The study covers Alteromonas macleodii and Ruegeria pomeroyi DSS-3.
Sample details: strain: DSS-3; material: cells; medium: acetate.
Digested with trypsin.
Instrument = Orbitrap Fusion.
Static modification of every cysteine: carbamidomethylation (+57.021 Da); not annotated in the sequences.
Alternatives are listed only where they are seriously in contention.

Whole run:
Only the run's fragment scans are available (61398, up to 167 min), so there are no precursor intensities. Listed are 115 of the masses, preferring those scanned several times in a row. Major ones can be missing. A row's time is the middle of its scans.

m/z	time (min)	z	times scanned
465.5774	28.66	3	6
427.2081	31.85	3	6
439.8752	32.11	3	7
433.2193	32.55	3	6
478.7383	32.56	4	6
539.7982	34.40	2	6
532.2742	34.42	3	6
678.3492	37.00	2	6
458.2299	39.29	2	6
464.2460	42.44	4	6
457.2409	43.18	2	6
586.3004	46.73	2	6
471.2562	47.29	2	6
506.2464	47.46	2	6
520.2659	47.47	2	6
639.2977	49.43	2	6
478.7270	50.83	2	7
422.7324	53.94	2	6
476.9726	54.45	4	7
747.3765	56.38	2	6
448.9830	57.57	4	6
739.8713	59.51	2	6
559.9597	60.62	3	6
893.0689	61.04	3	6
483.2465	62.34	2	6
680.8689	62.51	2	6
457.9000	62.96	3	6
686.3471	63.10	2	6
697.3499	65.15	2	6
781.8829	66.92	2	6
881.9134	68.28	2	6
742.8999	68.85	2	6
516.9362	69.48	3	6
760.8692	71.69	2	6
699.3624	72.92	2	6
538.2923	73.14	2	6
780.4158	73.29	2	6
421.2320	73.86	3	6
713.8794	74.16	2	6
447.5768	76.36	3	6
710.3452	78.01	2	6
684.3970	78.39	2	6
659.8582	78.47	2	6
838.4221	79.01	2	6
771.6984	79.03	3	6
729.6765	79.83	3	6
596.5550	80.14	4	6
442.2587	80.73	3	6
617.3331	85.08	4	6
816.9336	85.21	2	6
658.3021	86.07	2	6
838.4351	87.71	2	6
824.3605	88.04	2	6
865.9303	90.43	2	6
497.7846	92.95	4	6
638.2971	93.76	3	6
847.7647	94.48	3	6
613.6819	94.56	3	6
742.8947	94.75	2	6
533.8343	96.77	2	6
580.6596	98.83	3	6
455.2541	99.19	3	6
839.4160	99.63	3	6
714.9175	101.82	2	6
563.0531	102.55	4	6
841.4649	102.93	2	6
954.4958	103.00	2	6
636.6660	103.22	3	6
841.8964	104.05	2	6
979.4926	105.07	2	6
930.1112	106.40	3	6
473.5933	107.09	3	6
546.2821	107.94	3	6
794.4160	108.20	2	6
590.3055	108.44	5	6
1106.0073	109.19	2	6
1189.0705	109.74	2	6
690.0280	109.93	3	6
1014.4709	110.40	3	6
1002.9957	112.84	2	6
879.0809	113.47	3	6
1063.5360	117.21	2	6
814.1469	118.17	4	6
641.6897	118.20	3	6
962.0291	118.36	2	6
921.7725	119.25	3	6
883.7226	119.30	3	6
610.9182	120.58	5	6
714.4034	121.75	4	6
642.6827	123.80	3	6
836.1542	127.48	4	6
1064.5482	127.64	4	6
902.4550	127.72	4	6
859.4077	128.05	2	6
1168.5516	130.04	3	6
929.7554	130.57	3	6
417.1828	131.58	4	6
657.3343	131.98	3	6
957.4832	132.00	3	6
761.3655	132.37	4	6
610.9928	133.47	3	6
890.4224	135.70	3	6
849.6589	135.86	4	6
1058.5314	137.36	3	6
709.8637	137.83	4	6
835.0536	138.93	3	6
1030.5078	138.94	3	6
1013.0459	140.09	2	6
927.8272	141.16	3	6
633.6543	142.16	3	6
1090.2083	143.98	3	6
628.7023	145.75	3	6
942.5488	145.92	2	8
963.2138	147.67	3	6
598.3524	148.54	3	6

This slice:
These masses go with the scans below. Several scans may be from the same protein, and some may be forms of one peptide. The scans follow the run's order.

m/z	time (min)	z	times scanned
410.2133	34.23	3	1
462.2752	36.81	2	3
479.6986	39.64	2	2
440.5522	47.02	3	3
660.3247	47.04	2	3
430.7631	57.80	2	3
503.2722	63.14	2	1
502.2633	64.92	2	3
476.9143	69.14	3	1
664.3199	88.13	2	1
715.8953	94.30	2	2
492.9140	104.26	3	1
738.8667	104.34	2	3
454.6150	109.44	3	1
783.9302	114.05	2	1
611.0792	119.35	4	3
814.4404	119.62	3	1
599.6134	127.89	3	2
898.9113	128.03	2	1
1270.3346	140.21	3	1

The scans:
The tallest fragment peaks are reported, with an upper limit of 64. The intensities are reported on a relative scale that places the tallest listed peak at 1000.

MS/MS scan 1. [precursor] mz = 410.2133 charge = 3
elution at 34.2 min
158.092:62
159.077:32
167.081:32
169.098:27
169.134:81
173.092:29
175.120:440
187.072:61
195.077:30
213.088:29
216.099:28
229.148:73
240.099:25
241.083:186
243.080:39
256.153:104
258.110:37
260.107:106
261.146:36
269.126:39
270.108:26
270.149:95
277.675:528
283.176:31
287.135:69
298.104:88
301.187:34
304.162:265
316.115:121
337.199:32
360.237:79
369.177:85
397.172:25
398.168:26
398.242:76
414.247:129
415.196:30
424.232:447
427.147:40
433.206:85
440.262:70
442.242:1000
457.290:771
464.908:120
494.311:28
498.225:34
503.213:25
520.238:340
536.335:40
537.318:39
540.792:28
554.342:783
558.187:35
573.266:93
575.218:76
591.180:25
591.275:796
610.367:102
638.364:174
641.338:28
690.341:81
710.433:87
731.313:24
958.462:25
Best match: RPTSPVASEER - very strong, 99%
Annotation: 442.242 -> b4, 591.275 -> y5, 424.232 -> b4-H2O, 175.120 -> y1, 520.238 -> y4, 304.162 -> y2, 638.364 -> b6, 414.247 -> a4, 610.367 -> a6, 270.149 -> b5^2+, 573.266 -> y5-H2O, 433.206 -> y3, 690.341 -> y6, 287.135 -> y2-NH3, 158.092 -> y1-NH3, 261.146 -> b5-H2O^2+, 159.077 -> internal AS, 337.199 -> b3-H2O, 415.196 -> y3-H2O, 503.213 -> y4-NH3
Probable second peptide in the scan: MQEEGVPPGKR, 3+, precursor 409.88. Ions: 260.107 -> b2, 360.237 -> y3, 457.290 -> y4, 554.342 -> y5, 575.218 -> b5, 710.433 -> y7

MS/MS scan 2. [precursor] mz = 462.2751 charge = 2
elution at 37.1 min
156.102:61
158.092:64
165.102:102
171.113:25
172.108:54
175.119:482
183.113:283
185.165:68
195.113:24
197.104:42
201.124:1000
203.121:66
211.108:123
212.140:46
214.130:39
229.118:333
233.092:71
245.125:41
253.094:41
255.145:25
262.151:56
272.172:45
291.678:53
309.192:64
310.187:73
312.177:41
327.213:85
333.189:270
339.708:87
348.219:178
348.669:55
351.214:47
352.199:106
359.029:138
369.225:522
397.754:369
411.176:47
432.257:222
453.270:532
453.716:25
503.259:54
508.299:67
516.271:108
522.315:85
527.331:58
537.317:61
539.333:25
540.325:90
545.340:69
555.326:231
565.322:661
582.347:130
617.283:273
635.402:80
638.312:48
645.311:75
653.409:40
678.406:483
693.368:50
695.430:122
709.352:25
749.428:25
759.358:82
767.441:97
Best match: EVIGRPPR - very strong, 99%
Annotation: 201.124 -> a2, 565.322 -> y5-NH3, 453.270 -> parent-H2O^2+, 369.225 -> y3, 678.406 -> y6-NH3, 175.119 -> y1, 397.754 -> y7^2+, 229.118 -> b2, 555.326 -> b5, 348.219 -> y6^2+, 582.347 -> y5, 211.108 -> b2-H2O, 695.430 -> y6, 352.199 -> y3-NH3, 339.708 -> y6-NH3^2+, 327.213 -> internal IGR, 508.299 -> y4-NH3, 158.092 -> y1-NH3, 537.317 -> b5-H2O, 527.331 -> a5, 291.678 -> y5^2+, 351.214 -> y3-H2O, 272.172 -> y2, 214.130 -> internal GR, 255.145 -> y2-NH3, 171.113 -> internal IG, 749.428 -> b7, 195.113 -> internal PP

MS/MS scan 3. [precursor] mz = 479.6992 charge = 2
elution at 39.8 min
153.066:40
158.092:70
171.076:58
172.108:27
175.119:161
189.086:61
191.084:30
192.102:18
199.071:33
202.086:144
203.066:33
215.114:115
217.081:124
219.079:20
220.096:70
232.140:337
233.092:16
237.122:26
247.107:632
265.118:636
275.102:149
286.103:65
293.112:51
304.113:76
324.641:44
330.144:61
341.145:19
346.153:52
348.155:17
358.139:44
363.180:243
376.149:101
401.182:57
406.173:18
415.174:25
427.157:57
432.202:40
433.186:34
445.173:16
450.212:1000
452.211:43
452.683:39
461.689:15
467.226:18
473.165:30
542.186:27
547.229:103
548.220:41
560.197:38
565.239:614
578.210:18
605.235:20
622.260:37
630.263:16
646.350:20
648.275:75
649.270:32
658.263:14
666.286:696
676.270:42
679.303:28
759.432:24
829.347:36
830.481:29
Best match: EYTDSMGR - very strong, 99%
Annotation: 450.212 -> y4, 666.286 -> y6, 265.118 -> a2, 565.239 -> y5, 232.140 -> y2, 363.180 -> y3, 175.119 -> y1, 275.102 -> b2-H2O, 217.081 -> internal TD, 215.114 -> y2-NH3, 547.229 -> y5-H2O, 376.149 -> b3-H2O, 304.113 -> internal TDS, 648.275 -> y6-H2O, 158.092 -> y1-NH3, 286.103 -> internal TDS-H2O, 189.086 -> internal TD-CO, 346.153 -> y3-NH3, 293.112 -> b2, 324.641 -> y6-H2O^2+, 432.202 -> y4-H2O, 829.347 -> y7, 433.186 -> y4-NH3, 199.071 -> internal TD-H2O, 203.066 -> internal DS, 191.084 -> internal SM-CO, 415.174 -> y7^2+, 219.079 -> internal SM, 578.210 -> b5-H2O, 406.173 -> y7-H2O^2+

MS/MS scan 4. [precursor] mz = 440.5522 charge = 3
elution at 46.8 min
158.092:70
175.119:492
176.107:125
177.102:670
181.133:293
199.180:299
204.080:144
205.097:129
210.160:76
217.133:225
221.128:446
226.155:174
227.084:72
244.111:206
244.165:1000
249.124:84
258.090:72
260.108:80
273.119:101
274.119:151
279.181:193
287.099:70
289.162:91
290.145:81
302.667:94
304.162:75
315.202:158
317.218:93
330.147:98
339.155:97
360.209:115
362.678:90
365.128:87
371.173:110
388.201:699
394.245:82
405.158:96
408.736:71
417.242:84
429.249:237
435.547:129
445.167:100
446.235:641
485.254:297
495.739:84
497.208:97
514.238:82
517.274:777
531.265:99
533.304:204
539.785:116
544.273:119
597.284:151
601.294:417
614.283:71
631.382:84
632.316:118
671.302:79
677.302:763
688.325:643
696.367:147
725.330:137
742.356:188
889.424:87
Best match: KVCPFSGDNAPK - very strong, 99%
Annotation: 244.165 -> y2, 388.201 -> b3, 688.325 -> y7, 601.294 -> y6, 485.254 -> b4, 429.249 -> y4, 226.155 -> y2-H2O, 315.202 -> y3, 544.273 -> y5, 632.316 -> b5, 360.209 -> a3, 371.173 -> b3-NH3, 405.158 -> internal CPF, 671.302 -> y7-NH3, 210.160 -> b2-H2O, 287.099 -> internal GDN

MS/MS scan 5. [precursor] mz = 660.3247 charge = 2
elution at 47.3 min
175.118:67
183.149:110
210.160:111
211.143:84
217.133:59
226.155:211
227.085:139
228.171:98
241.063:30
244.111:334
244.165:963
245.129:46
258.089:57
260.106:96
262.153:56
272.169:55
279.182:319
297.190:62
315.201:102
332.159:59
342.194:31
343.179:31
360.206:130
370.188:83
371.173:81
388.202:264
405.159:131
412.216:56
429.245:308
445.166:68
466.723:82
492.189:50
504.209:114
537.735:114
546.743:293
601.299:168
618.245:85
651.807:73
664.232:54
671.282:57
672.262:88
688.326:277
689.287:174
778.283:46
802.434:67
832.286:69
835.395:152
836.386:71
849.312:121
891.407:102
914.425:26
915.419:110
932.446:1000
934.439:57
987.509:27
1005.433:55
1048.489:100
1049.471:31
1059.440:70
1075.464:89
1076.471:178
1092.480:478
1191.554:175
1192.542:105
The same neutral mass as scan 4, at another charge. Shared peaks include that scan's b3, y2, y3, y4, y6 and y7.
Best match: KVCPFSGDNAPK - very strong, 99%
Annotation: 932.446 -> y9, 244.165 -> y2, 1092.480 -> y10, 429.245 -> y4, 546.743 -> y10^2+, 688.326 -> y7, 388.202 -> b3, 226.155 -> y2-H2O, 1076.471 -> b10, 1191.554 -> y11, 601.299 -> y6, 835.395 -> y8, 405.159 -> internal CPF, 360.206 -> a3, 504.209 -> internal PFSGD, 537.735 -> y10-H2O^2+, 210.160 -> b2-H2O, 915.419 -> y9-NH3, 315.201 -> y3, 891.407 -> b8, 1048.489 -> a10, 228.171 -> b2, 260.106 -> internal VC, 211.143 -> b2-NH3, 370.188 -> b3-H2O, 466.723 -> y9^2+, 371.173 -> b3-NH3, 651.807 -> parent-NH3^2+, 297.190 -> y3-H2O, 332.159 -> internal PFS, 217.133 -> internal PF-CO, 258.089 -> internal CP, 412.216 -> y4-NH3, 492.189 -> internal CPFS, 245.129 -> internal PF

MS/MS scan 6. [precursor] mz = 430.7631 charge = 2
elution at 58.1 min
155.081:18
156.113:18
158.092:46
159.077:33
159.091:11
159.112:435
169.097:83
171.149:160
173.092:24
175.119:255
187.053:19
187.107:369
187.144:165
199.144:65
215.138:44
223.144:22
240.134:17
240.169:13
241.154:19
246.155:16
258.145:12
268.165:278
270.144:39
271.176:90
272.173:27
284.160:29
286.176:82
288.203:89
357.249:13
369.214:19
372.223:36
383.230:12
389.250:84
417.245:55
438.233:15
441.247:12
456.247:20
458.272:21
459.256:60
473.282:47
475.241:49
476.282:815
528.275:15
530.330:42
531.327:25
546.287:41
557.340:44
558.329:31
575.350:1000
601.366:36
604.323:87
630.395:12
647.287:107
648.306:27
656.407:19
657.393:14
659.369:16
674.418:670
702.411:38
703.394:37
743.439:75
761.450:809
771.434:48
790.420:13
Best match: VSVVSTIR - very strong, 99%
Annotation: 575.350 -> y5, 476.282 -> y4, 761.450 -> y7, 674.418 -> y6, 159.112 -> a2, 187.107 -> b2, 268.165 -> b3-H2O, 175.119 -> y1, 187.144 -> internal TI-CO, 171.149 -> internal VV-CO, 271.176 -> y2-NH3, 288.203 -> y2, 389.250 -> y3, 169.097 -> b2-H2O, 286.176 -> b3, 743.439 -> y7-H2O, 199.144 -> internal VV, 459.256 -> y4-NH3, 158.092 -> y1-NH3, 215.138 -> internal TI, 557.340 -> y5-H2O, 372.223 -> y3-NH3, 558.329 -> y5-NH3, 458.272 -> y4-H2O, 656.407 -> y6-H2O, 657.393 -> y6-NH3

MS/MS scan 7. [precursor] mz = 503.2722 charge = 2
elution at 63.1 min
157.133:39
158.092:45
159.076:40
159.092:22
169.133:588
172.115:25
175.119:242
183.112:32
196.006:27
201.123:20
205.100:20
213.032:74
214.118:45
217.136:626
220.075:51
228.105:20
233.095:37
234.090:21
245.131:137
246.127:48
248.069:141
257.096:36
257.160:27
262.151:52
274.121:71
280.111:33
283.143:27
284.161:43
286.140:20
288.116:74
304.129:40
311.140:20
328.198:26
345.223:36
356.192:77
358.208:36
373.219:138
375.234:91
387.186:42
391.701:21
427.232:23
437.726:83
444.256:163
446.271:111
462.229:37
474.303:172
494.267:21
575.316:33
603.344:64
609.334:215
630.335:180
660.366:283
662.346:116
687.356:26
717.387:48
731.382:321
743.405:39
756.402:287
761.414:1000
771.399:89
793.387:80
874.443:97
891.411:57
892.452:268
Best match: IMTGEVLSR - very strong, 99%
Annotation: 761.414 -> y7, 217.136 -> a2, 660.366 -> y6, 892.452 -> y8, 175.119 -> y1, 474.303 -> y4, 245.131 -> b2, 874.443 -> y8-H2O, 375.234 -> y3, 437.726 -> y8-H2O^2+, 288.116 -> internal TGE, 603.344 -> y5, 262.151 -> y2, 158.092 -> y1-NH3, 387.186 -> internal TGEV, 159.076 -> internal TG, 743.405 -> y7-H2O, 233.095 -> internal MT, 358.208 -> y3-NH3, 183.112 -> internal LS-H2O, 494.267 -> parent-H2O^2+, 286.140 -> internal GEV, 201.123 -> internal LS, 205.100 -> internal MT-CO
Probable second peptide in the scan: LCTWAPTR, 2+, precursor 502.75. Ions: 274.121 -> b2, 373.219 -> y3, 444.256 -> y4, 630.335 -> y5, 731.382 -> y6, 891.411 -> y7

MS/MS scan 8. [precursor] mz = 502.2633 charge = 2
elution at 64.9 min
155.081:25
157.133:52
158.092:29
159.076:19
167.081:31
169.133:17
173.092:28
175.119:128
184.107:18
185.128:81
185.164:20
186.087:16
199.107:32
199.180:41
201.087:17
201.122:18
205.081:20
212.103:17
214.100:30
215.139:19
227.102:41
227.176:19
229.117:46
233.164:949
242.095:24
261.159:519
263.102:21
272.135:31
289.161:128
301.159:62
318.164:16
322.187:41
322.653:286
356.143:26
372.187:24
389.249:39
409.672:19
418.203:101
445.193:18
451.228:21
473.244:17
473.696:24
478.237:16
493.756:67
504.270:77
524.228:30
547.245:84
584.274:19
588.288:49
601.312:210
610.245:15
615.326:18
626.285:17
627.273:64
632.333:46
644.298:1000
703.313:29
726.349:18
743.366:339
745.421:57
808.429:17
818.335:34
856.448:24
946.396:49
Best match: FIVPEENR - very strong, 99%
Annotation: 644.298 -> y5, 233.164 -> a2, 261.159 -> b2, 743.366 -> y6, 322.653 -> y5^2+, 289.161 -> y2, 175.119 -> y1, 418.203 -> y3, 547.245 -> y4, 627.273 -> y5-NH3, 227.102 -> internal PE, 199.107 -> internal PE-CO, 272.135 -> y2-NH3, 158.092 -> y1-NH3, 356.143 -> internal PEE, 856.448 -> y7, 372.187 -> y6^2+, 626.285 -> y5-H2O
Probable second peptide in the scan: FIEATGADDHEFR, 3+, precursor 503.23. Ions: 322.187 -> y2, 451.228 -> y3, 588.288 -> y4, 703.313 -> y5, 818.335 -> y6, 946.396 -> y8

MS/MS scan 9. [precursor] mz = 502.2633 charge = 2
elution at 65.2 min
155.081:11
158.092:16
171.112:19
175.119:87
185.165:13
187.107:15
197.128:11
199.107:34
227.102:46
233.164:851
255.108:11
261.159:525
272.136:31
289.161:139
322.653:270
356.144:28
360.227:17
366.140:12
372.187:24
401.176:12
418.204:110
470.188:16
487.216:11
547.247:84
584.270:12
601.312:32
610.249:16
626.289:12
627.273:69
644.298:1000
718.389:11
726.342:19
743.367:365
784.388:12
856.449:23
The same precursor as scan 8 and at about the same time. Recurring here: scan 8's y2, y3, y4, y5, y5^2+, y6, y6^2+ and y7.
Best match: FIVPEENR - very strong, 99%
Annotation: 644.298 -> y5, 233.164 -> a2, 261.159 -> b2, 743.367 -> y6, 322.653 -> y5^2+, 289.161 -> y2, 418.204 -> y3, 175.119 -> y1, 547.247 -> y4, 627.273 -> y5-NH3, 227.102 -> internal PE, 199.107 -> internal PE-CO, 272.136 -> y2-NH3, 356.144 -> internal PEE, 372.187 -> y6^2+, 856.449 -> y7, 726.342 -> y6-NH3, 360.227 -> b3, 158.092 -> y1-NH3, 470.188 -> internal PEEN, 401.176 -> y3-NH3, 626.289 -> y5-H2O, 197.128 -> internal VP

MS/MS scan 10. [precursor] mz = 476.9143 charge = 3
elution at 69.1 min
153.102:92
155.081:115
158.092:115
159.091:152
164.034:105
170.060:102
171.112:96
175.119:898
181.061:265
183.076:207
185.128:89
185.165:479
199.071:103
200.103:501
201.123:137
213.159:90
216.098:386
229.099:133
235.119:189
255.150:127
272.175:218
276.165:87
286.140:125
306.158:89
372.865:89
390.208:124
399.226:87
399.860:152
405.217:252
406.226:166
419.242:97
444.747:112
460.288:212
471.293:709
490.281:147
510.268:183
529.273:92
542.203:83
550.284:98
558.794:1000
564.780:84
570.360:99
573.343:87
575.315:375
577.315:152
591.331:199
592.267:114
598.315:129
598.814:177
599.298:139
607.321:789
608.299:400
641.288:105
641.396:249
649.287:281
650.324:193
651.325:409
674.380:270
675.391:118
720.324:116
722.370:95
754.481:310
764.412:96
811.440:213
Best match: SQPPMISDELRR - very strong, 99%
Annotation: 558.794 -> y9^2+, 175.119 -> y1, 607.321 -> y10^2+, 216.098 -> b2, 405.217 -> y10^3+, 510.268 -> y8^2+, 598.814 -> y10-H2O^2+ 13C, 598.315 -> y10-H2O^2+, 158.092 -> y1-NH3, 444.747 -> y7^2+, 199.071 -> b2-NH3, 550.284 -> y9-NH3^2+, 372.865 -> y9^3+, 573.343 -> y4
Probable second peptide in the scan: VDALLAEAGSDNTR, 3+, precursor 477.91. Ions: 276.165 -> y2, 286.140 -> b3, 390.208 -> y3, 399.226 -> b4, 592.267 -> y5, 649.287 -> y6, 720.324 -> y7

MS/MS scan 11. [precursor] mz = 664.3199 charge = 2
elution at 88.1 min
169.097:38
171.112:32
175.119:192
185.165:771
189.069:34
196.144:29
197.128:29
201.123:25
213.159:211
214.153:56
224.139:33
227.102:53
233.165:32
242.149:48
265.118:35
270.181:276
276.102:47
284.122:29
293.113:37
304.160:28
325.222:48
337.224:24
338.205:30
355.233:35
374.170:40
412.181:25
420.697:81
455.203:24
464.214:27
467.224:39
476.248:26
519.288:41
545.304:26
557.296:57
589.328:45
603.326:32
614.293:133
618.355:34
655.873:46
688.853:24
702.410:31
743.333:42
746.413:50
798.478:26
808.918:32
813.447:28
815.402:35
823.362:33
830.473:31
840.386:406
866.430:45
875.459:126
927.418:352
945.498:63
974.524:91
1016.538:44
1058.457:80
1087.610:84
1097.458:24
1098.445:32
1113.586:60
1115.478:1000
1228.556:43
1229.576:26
Best match: VIGMSPEFYER - very strong, 99%
Annotation: 1115.478 -> y9, 185.165 -> a2, 840.386 -> y6, 927.418 -> y7, 270.181 -> b3, 213.159 -> b2, 175.119 -> y1, 614.293 -> y4, 420.697 -> y6^2+, 1058.457 -> y8, 227.102 -> internal PE, 276.102 -> internal GMS, 1228.556 -> y10, 743.333 -> y5, 374.170 -> internal PEF, 467.224 -> y3, 293.113 -> internal YE, 265.118 -> internal YE-CO, 189.069 -> internal GM, 823.362 -> y6-NH3, 1098.445 -> y9-NH3, 171.112 -> internal IG, 304.160 -> y2, 464.214 -> y7^2+, 412.181 -> y6-NH3^2+, 455.203 -> y7-H2O^2+
Probable second peptide in the scan: QLLVEQVTGSVR, 2+, precursor 664.88. Ions: 242.149 -> b2, 355.233 -> b3, 519.288 -> y5, 618.355 -> y6, 746.413 -> y7, 875.459 -> y8, 974.524 -> y9, 1087.610 -> y10

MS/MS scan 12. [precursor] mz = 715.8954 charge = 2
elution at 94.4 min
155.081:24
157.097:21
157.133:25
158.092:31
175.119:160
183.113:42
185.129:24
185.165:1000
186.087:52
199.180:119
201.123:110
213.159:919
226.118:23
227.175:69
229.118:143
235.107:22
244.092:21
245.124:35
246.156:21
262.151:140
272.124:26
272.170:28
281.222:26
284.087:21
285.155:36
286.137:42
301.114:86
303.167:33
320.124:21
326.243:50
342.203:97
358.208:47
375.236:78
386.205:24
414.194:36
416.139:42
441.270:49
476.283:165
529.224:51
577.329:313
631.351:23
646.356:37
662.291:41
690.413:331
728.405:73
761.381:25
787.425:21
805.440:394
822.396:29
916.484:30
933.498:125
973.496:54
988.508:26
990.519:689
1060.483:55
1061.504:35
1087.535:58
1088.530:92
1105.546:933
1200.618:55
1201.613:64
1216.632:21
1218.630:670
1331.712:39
Best match: VLLDGQDLTTLSR - very strong, 99%
Annotation: 185.165 -> a2, 1105.546 -> y10, 213.159 -> b2, 990.519 -> y9, 1218.630 -> y11, 805.440 -> y7, 690.413 -> y6, 577.329 -> y5, 476.283 -> y4, 175.119 -> y1, 229.118 -> internal LD, 262.151 -> y2, 933.498 -> y8, 199.180 -> internal LL-CO, 201.123 -> internal LS, 342.203 -> internal LLD, 1088.530 -> y10-NH3, 301.114 -> internal DGQ, 375.236 -> y3, 227.175 -> internal LL, 1201.613 -> y11-NH3, 1087.535 -> y10-H2O, 1200.618 -> y11-H2O, 973.496 -> y9-NH3, 186.087 -> internal GQ, 326.243 -> b3, 441.270 -> b4, 358.208 -> y3-NH3, 286.137 -> internal LDG, 183.113 -> internal LS-H2O, 416.139 -> internal DGQD, 1331.712 -> y12, 414.194 -> internal LDGQ, 245.124 -> y2-NH3, 158.092 -> y1-NH3, 787.425 -> y7-H2O, 244.092 -> internal QD

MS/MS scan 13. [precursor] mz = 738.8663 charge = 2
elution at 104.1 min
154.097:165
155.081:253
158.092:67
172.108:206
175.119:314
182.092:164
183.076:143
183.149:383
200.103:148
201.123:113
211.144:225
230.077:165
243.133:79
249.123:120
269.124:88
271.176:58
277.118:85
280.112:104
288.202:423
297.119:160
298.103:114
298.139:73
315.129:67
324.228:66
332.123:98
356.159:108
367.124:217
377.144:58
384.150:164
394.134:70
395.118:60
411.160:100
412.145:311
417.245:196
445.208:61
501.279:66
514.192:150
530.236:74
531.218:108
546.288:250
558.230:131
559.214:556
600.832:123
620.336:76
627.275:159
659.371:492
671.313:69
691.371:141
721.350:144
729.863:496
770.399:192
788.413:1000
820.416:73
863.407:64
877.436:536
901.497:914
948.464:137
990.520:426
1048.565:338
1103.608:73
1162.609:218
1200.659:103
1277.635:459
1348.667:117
Best match: QADNFIELEELR - very strong, 99%
Annotation: 788.413 -> y6, 901.497 -> y7, 559.214 -> b5-NH3, 729.863 -> parent-H2O^2+, 659.371 -> y5, 1277.635 -> y10, 288.202 -> y2, 1048.565 -> y8, 175.119 -> y1, 412.145 -> b4-NH3, 546.288 -> y4, 1162.609 -> y9, 172.108 -> a2, 417.245 -> y3, 770.399 -> y6-H2O, 230.077 -> internal DN, 182.092 -> b2-H2O, 297.119 -> b3-H2O, 200.103 -> b2, 183.076 -> b2-NH3, 558.230 -> b5-H2O, 1348.667 -> y11, 298.103 -> b3-NH3, 411.160 -> b4-H2O, 243.133 -> internal IE, 671.313 -> b6-H2O, 315.129 -> b3, 158.092 -> y1-NH3, 271.176 -> y2-NH3, 377.144 -> internal DNF
Probable second peptide in the scan: EFPILGEASLASSR, 2+, precursor 738.89. Ions: 277.118 -> b2, 620.336 -> y6, 691.371 -> y7, 820.416 -> y8, 877.436 -> y9, 990.520 -> y10, 1103.608 -> y11, 1200.659 -> y12

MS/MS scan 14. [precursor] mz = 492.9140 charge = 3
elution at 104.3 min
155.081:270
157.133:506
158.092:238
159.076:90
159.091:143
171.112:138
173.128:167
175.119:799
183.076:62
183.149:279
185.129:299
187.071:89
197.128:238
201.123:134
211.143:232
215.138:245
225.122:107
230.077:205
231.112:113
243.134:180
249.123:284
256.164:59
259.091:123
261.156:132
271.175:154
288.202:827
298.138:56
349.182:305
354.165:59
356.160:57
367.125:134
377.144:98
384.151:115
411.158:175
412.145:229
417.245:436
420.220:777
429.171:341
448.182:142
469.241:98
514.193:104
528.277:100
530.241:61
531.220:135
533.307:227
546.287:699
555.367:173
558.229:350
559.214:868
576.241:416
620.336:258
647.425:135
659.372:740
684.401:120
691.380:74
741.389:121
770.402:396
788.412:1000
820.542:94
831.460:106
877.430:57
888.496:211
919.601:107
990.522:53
Same neutral mass as scan 13, at another charge and at about the same time. Recurring here: that scan's y1, y2, y3, y4, y5 and y6.
Best match: QADNFIELEELR - very strong, 99%
Annotation: 788.412 -> y6, 559.214 -> b5-NH3, 288.202 -> y2, 175.119 -> y1, 659.372 -> y5, 546.287 -> y4, 417.245 -> y3, 576.241 -> b5, 770.402 -> y6-H2O, 558.229 -> b5-H2O, 429.171 -> b4, 215.138 -> internal IE-CO, 158.092 -> y1-NH3, 412.145 -> b4-NH3, 230.077 -> internal DN, 243.134 -> internal IE, 411.158 -> b4-H2O, 271.175 -> y2-NH3, 448.182 -> internal ADNF, 259.091 -> internal EE, 225.122 -> internal IE-H2O, 528.277 -> y4-H2O, 377.144 -> internal DNF, 159.076 -> internal AD-CO, 187.071 -> internal AD, 183.076 -> b2-NH3
Probable second peptide in the scan: EFPILGEASLASSR, 3+, precursor 492.93. Ions: 349.182 -> y3, 420.220 -> y4, 533.307 -> y5, 620.336 -> y6, 877.430 -> y9, 990.522 -> y10

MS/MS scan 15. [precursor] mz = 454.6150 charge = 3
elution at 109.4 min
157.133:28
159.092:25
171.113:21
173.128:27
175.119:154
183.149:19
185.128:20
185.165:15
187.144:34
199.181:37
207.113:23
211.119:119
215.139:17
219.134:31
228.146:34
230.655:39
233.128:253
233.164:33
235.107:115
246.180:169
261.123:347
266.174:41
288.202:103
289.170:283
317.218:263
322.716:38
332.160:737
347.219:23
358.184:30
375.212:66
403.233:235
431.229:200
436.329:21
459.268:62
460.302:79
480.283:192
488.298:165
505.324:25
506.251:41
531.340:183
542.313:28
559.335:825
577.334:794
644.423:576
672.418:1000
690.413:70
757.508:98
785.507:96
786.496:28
Best match: ARFLALLPYAVK - very strong, 99%
Annotation: 672.418 -> b6, 559.335 -> b5, 577.334 -> y5, 332.160 -> internal PYA, 644.423 -> a6, 261.123 -> internal PY, 289.170 -> y5^2+, 317.218 -> y3, 233.128 -> internal PY-CO, 431.229 -> internal PYAV, 480.283 -> y4, 531.340 -> a5, 246.180 -> y2, 488.298 -> b4, 211.119 -> b2-NH3, 235.107 -> internal YA, 757.508 -> a7, 785.507 -> b7, 460.302 -> a4, 690.413 -> y6, 375.212 -> b3, 228.146 -> b2, 358.184 -> b3-NH3, 157.133 -> internal LA-CO, 542.313 -> b5-NH3, 347.219 -> a3, 207.113 -> internal YA-CO, 171.113 -> internal AV, 185.128 -> internal LA

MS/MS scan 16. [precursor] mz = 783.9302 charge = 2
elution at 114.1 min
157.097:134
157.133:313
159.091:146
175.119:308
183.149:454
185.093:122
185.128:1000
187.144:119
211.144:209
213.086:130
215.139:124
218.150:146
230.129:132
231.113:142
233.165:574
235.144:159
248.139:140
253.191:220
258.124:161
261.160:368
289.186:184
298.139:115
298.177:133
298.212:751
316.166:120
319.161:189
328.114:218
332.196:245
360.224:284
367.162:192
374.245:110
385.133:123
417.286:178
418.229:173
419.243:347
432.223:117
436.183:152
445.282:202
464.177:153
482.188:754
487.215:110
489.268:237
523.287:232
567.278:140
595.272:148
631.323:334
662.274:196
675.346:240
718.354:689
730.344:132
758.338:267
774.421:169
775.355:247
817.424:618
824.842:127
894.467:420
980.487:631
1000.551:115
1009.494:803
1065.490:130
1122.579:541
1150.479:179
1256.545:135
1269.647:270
Best match: LALFIDGSNLYAAAK - very strong, 99%
Annotation: 185.128 -> b2, 1009.494 -> y10, 298.212 -> b3, 1122.579 -> y11, 894.467 -> y9, 157.133 -> a2, 360.224 -> y4, 1269.647 -> y12, 332.196 -> internal ALF, 523.287 -> y5, 445.282 -> b4, 289.186 -> y3, 417.286 -> a4, 218.150 -> y2, 374.245 -> internal LFI
Probable second peptide in the scan: GVPISPFDGHGQPYHIAGSDASGIVWAVGDK, 4+, precursor 784.39. Ions: 157.097 -> b2, 319.161 -> y3, 418.229 -> y4, 489.268 -> y5, 675.346 -> y6

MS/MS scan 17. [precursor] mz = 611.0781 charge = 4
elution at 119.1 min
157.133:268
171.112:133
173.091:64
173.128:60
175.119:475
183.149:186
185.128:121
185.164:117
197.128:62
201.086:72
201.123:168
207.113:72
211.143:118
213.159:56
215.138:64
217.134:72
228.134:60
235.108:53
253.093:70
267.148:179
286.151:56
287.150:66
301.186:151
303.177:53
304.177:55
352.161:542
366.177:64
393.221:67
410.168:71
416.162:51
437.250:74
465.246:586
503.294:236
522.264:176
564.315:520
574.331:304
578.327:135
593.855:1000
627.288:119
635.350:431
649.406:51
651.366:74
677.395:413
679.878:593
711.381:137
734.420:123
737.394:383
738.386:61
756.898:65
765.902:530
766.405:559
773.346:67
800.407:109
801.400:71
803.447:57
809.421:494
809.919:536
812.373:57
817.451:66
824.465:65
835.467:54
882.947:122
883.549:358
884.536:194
Best match: VDHIVLFSGDGDFRPLVASLQR - very strong, 99%
Annotation: 593.855 -> y10^2+, 679.878 -> y12^2+, 465.246 -> b4, 766.405 -> y14^2+ 13C, 352.161 -> b3, 809.919 -> y15^2+ 13C, 765.902 -> y14^2+, 564.315 -> b5, 809.421 -> y15^2+, 175.119 -> y1, 677.395 -> b6, 737.394 -> y13^2+, 574.331 -> y5, 503.294 -> y4, 183.149 -> internal PL-CO, 201.123 -> internal SL, 171.112 -> internal VA, 882.947 -> y16^2+, 211.143 -> internal PL, 185.164 -> internal IV-CO, 800.407 -> y15-H2O^2+, 437.250 -> a4, 651.366 -> y11^2+, 207.113 -> internal FS-CO, 253.093 -> internal DH, 824.465 -> b7, 756.898 -> y14-H2O^2+, 366.177 -> internal DHI, 173.128 -> internal SL-CO, 213.159 -> internal IV, 286.151 -> y2-NH3, 304.177 -> internal FR, 303.177 -> y2, 235.108 -> internal FS, 649.406 -> a6

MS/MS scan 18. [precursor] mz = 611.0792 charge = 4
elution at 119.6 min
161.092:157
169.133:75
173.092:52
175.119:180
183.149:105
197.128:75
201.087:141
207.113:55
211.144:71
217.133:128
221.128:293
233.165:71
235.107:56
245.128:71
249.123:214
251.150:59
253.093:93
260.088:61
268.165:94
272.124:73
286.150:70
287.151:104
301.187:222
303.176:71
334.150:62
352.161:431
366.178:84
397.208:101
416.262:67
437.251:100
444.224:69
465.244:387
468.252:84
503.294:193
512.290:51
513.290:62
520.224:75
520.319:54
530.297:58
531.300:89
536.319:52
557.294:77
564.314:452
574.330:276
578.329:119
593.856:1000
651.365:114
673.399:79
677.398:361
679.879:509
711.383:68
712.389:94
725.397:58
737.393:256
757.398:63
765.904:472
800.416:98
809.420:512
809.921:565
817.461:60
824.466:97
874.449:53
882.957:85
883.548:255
Same precursor as scan 17. Shared peaks include that scan's y5, y10^2+, y11^2+, y12^2+, y13^2+, y14^2+, y15^2+ and y16^2+.
Best match: VDHIVLFSGDGDFRPLVASLQR - very strong, 99%
Annotation: 593.856 -> y10^2+, 809.921 -> y15^2+ 13C, 809.420 -> y15^2+, 679.879 -> y12^2+, 765.904 -> y14^2+, 564.314 -> b5, 352.161 -> b3, 465.244 -> b4, 677.398 -> b6, 574.330 -> y5, 737.393 -> y13^2+, 503.294 -> y4, 175.119 -> y1, 651.365 -> y11^2+, 183.149 -> internal PL-CO, 437.251 -> a4, 800.416 -> y15-H2O^2+, 824.466 -> b7, 253.093 -> internal DH, 882.957 -> y16^2+, 366.178 -> internal DHI, 673.399 -> y6, 211.144 -> internal PL, 303.176 -> y2, 286.150 -> y2-NH3, 416.262 -> y3, 757.398 -> y14-NH3^2+, 334.150 -> b3-H2O, 260.088 -> internal SGD, 251.150 -> internal HI, 235.107 -> internal FS, 207.113 -> internal FS-CO, 520.319 -> y9^2+, 874.449 -> y16-NH3^2+, 536.319 -> a5

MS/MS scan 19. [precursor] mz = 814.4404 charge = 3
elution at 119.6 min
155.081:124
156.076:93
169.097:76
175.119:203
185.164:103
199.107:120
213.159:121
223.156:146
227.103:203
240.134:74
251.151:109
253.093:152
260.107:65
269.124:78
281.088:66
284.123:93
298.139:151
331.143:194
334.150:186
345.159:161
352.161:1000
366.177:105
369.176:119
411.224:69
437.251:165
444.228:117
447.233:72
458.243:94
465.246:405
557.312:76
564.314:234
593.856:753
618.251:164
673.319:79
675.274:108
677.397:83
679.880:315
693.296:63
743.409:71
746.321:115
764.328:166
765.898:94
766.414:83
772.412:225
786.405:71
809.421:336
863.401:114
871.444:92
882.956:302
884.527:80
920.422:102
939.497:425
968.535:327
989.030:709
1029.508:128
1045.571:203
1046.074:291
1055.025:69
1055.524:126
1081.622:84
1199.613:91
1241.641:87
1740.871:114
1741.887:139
The same neutral mass as scan 18, in a different charge state and at about the same time. Recurring here: that scan's b5, b6, y1, y10^2+, y12^2+, y14^2+, y15^2+ and y16^2+.
Best match: VDHIVLFSGDGDFRPLVASLQR - strong, 90%
Annotation: 352.161 -> b3, 593.856 -> y10^2+, 989.030 -> y18^2+, 939.497 -> y17^2+, 465.246 -> b4, 809.421 -> y15^2+, 679.880 -> y12^2+, 882.956 -> y16^2+, 1046.074 -> y19^2+ 13C, 564.314 -> b5, 175.119 -> y1, 1045.571 -> y19^2+, 334.150 -> b3-H2O, 437.251 -> a4, 253.093 -> internal DH, 223.156 -> internal HI-CO, 213.159 -> internal IV, 251.151 -> internal HI, 366.177 -> internal DHI, 185.164 -> internal IV-CO, 765.898 -> y14^2+, 677.397 -> b6, 447.233 -> b4-H2O

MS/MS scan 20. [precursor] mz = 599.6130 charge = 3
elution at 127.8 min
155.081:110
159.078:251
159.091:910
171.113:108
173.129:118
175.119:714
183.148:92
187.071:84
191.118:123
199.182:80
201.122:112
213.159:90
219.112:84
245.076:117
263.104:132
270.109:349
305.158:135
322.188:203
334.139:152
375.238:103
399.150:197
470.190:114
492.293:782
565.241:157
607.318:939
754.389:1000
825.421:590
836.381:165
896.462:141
Best match: GTPGDEASWAAFDAVFR - very strong, 99%
Annotation: 754.389 -> y6, 607.318 -> y5, 159.091 -> Imm-W, 492.293 -> y4, 175.119 -> y1, 825.421 -> y7, 270.109 -> internal PGD, 159.078 -> b2, 322.188 -> y2, 399.150 -> internal PGDE, 334.139 -> internal AFD, 896.462 -> y8, 305.158 -> y2-NH3, 263.104 -> internal FD, 191.118 -> internal AF-CO, 245.076 -> internal DE, 470.190 -> internal PGDEA, 155.081 -> internal PG, 171.113 -> internal AV, 187.071 -> internal DA, 219.112 -> internal AF

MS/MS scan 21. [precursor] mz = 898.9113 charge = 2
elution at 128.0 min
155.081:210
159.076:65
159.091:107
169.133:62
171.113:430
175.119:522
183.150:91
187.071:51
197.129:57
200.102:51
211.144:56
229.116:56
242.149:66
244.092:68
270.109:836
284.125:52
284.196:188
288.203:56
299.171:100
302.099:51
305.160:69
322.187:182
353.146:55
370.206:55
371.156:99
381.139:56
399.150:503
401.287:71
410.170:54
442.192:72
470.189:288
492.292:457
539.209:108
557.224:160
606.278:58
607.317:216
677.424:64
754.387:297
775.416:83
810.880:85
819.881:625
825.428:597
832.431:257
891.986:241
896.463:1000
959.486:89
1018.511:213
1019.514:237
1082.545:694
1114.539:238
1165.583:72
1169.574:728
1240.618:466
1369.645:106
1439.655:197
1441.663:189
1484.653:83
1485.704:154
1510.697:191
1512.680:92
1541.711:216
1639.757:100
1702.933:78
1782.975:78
Same neutral mass as scan 20, in a different charge state and at about the same time. Shared peaks include scan 20's b2, y1, y2, y4, y5, y6, y7 and y8.
Best match: GTPGDEASWAAFDAVFR - very strong, 98%
Annotation: 896.463 -> y8, 270.109 -> internal PGD, 1169.574 -> y10, 1082.545 -> y9, 819.881 -> y15^2+, 825.428 -> y7, 175.119 -> y1, 399.150 -> internal PGDE, 1240.618 -> y11, 492.292 -> y4, 754.387 -> y6, 470.189 -> internal PGDEA, 1541.711 -> y14, 607.317 -> y5, 155.081 -> internal PG, 322.187 -> y2, 557.224 -> b6, 539.209 -> b6-H2O, 159.091 -> Imm-W, 1369.645 -> y12, 371.156 -> internal TPGD, 810.880 -> y15-H2O^2+, 305.160 -> y2-NH3, 159.076 -> b2, 410.170 -> b5-H2O, 187.071 -> internal DA, 302.099 -> internal GDE
Probable second peptide in the scan: AVLAGGCFWGMQDLIR, 2+, precursor 897.44. Ions: 171.113 -> b2, 284.196 -> b3, 288.203 -> y2, 401.287 -> y3, 775.416 -> y6, 832.431 -> y7, 1018.511 -> y8, 1165.583 -> y9, 1439.655 -> y12, 1510.697 -> y13

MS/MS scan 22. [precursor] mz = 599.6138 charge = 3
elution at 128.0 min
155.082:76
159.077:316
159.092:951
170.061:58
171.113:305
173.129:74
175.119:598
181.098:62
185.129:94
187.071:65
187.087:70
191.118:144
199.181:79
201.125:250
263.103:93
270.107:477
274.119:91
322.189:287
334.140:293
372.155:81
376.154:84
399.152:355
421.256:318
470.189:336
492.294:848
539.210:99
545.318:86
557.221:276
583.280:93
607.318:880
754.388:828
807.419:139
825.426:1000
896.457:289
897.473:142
The same precursor as scan 20 and at about the same time. The peaks in common include scan 20's b2, y1, y2, y4, y5, y6, y7 and y8.
Best match: GTPGDEASWAAFDAVFR - very strong, 99%
Annotation: 825.426 -> y7, 159.092 -> Imm-W, 607.318 -> y5, 492.294 -> y4, 754.388 -> y6, 175.119 -> y1, 270.107 -> internal PGD, 399.152 -> internal PGDE, 470.189 -> internal PGDEA, 421.256 -> y3, 159.077 -> b2, 171.113 -> internal AV, 334.140 -> internal AFD, 896.457 -> y8, 322.189 -> y2, 557.221 -> b6, 807.419 -> y7-H2O, 539.210 -> b6-H2O, 263.103 -> internal FD, 274.119 -> internal SW, 155.082 -> internal PG, 187.071 -> internal DA

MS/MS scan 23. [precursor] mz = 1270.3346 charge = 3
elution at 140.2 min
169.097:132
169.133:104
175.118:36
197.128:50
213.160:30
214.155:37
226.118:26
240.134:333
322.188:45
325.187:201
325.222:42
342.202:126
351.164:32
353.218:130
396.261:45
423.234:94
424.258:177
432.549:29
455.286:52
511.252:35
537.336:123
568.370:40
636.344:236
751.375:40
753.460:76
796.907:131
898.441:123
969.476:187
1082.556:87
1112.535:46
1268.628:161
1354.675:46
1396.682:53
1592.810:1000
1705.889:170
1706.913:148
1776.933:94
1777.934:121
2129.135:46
Best match: LVELLNAADSVNDPVQPAALALPVQGEIAFDNVTFR with an M+2 precursor - strong, 85% or LVELLNAADSVNDPVQ(+0.98)PAALALPVQGEIAFDNVTFR with an M+1 precursor - very weak, 5%
Annotation, assuming the first: 1592.810 -> y14, 240.134 -> internal PAA, 636.344 -> y5, 325.187 -> internal PVQ, 969.476 -> y8, 424.258 -> internal PAALA, 1705.889 -> y15, 1268.628 -> y11, 169.097 -> internal PA, 796.907 -> y14^2+, 353.218 -> internal PAAL, 342.202 -> b3, 898.441 -> y7, 537.336 -> internal PAALAL, 1777.934 -> y16 13C, 169.133 -> internal PV-CO, 423.234 -> y3, 1776.933 -> y16, 1082.556 -> y9, 1396.682 -> y12, 455.286 -> b4, 197.128 -> internal PV, 2129.135 -> y20, 1354.675 -> b13, 322.188 -> y2, 568.370 -> b5, 751.375 -> y6, 175.118 -> y1, 511.252 -> internal PVQGE, 213.160 -> b2, 226.118 -> internal QP

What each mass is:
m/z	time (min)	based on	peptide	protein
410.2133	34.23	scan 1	RPTSPVASEER	ABC transporter, ATP binding/permease protein (Q5LP45)
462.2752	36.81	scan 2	EVIGRPPR	NYN domain-containing protein (Q5LNJ8)
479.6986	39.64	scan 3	EYTDSMGR	NYN domain-containing protein (Q5LNJ8)
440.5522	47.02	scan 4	KVCPFSGDNAPK	rpsR
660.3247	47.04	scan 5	KVCPFSGDNAPK	rpsR
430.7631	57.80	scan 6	VSVVSTIR	NYN domain-containing protein (Q5LNJ8)
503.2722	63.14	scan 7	IMTGEVLSR	ABC transporter, ATP binding/permease protein (Q5LP45)
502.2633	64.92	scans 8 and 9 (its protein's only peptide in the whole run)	FIVPEENR	Isoprenylcysteine carboxyl methyltransferase family protein (Q5LPM7) (rests on one peptide)
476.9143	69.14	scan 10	SQPPMISDELRR	NYN domain-containing protein (Q5LNJ8)
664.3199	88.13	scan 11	VIGMSPEFYER	ABC transporter, ATP binding/permease protein (Q5LP45)
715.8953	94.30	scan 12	VLLDGQDLTTLSR	ABC transporter, ATP binding/permease protein (Q5LP45)
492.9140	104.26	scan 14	QADNFIELEELR	NYN domain-containing protein (Q5LNJ8)
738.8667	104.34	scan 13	QADNFIELEELR	NYN domain-containing protein (Q5LNJ8)
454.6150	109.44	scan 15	ARFLALLPYAVK	rpsR
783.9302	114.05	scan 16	LALFIDGSNLYAAAK	NYN domain-containing protein (Q5LNJ8)
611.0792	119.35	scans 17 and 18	VDHIVLFSGDGDFRPLVASLQR	NYN domain-containing protein (Q5LNJ8)
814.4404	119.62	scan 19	VDHIVLFSGDGDFRPLVASLQR	NYN domain-containing protein (Q5LNJ8)
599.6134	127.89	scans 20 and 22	GTPGDEASWAAFDAVFR	Asp/Glu/Hydantoin racemase family protein (Q5LNG4)
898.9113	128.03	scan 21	GTPGDEASWAAFDAVFR	Asp/Glu/Hydantoin racemase family protein (Q5LNG4)
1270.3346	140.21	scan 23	LVELLNAADSVNDPVQPAALALPVQGEIAFDNVTFR with an M+2 precursor	ABC transporter, ATP binding/permease protein (Q5LP45)

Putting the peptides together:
- Scans 1, 7, 11, 12 and 23: 5 peptides of ABC transporter, ATP binding/permease protein (SPO3005, Q5LP45). These scans cover residues 48-58, 161-180, 371-406 and 457-469 of its 643 residues.
- Scans 2, 3, 6, 10, 13, 14, 16, 17, 18 and 19: 7 peptides of NYN domain-containing protein (SPO3206, Q5LNJ8). These scans cover residues 8-22, 82-89, 111-132 and 137-176 of its 190 residues.
- Scans 4, 5 and 15: 2 peptides of Small ribosomal subunit protein bS18 (rpsR, Q5LR49). These scans cover residues 11-22 and 64-75 of its 75 residues.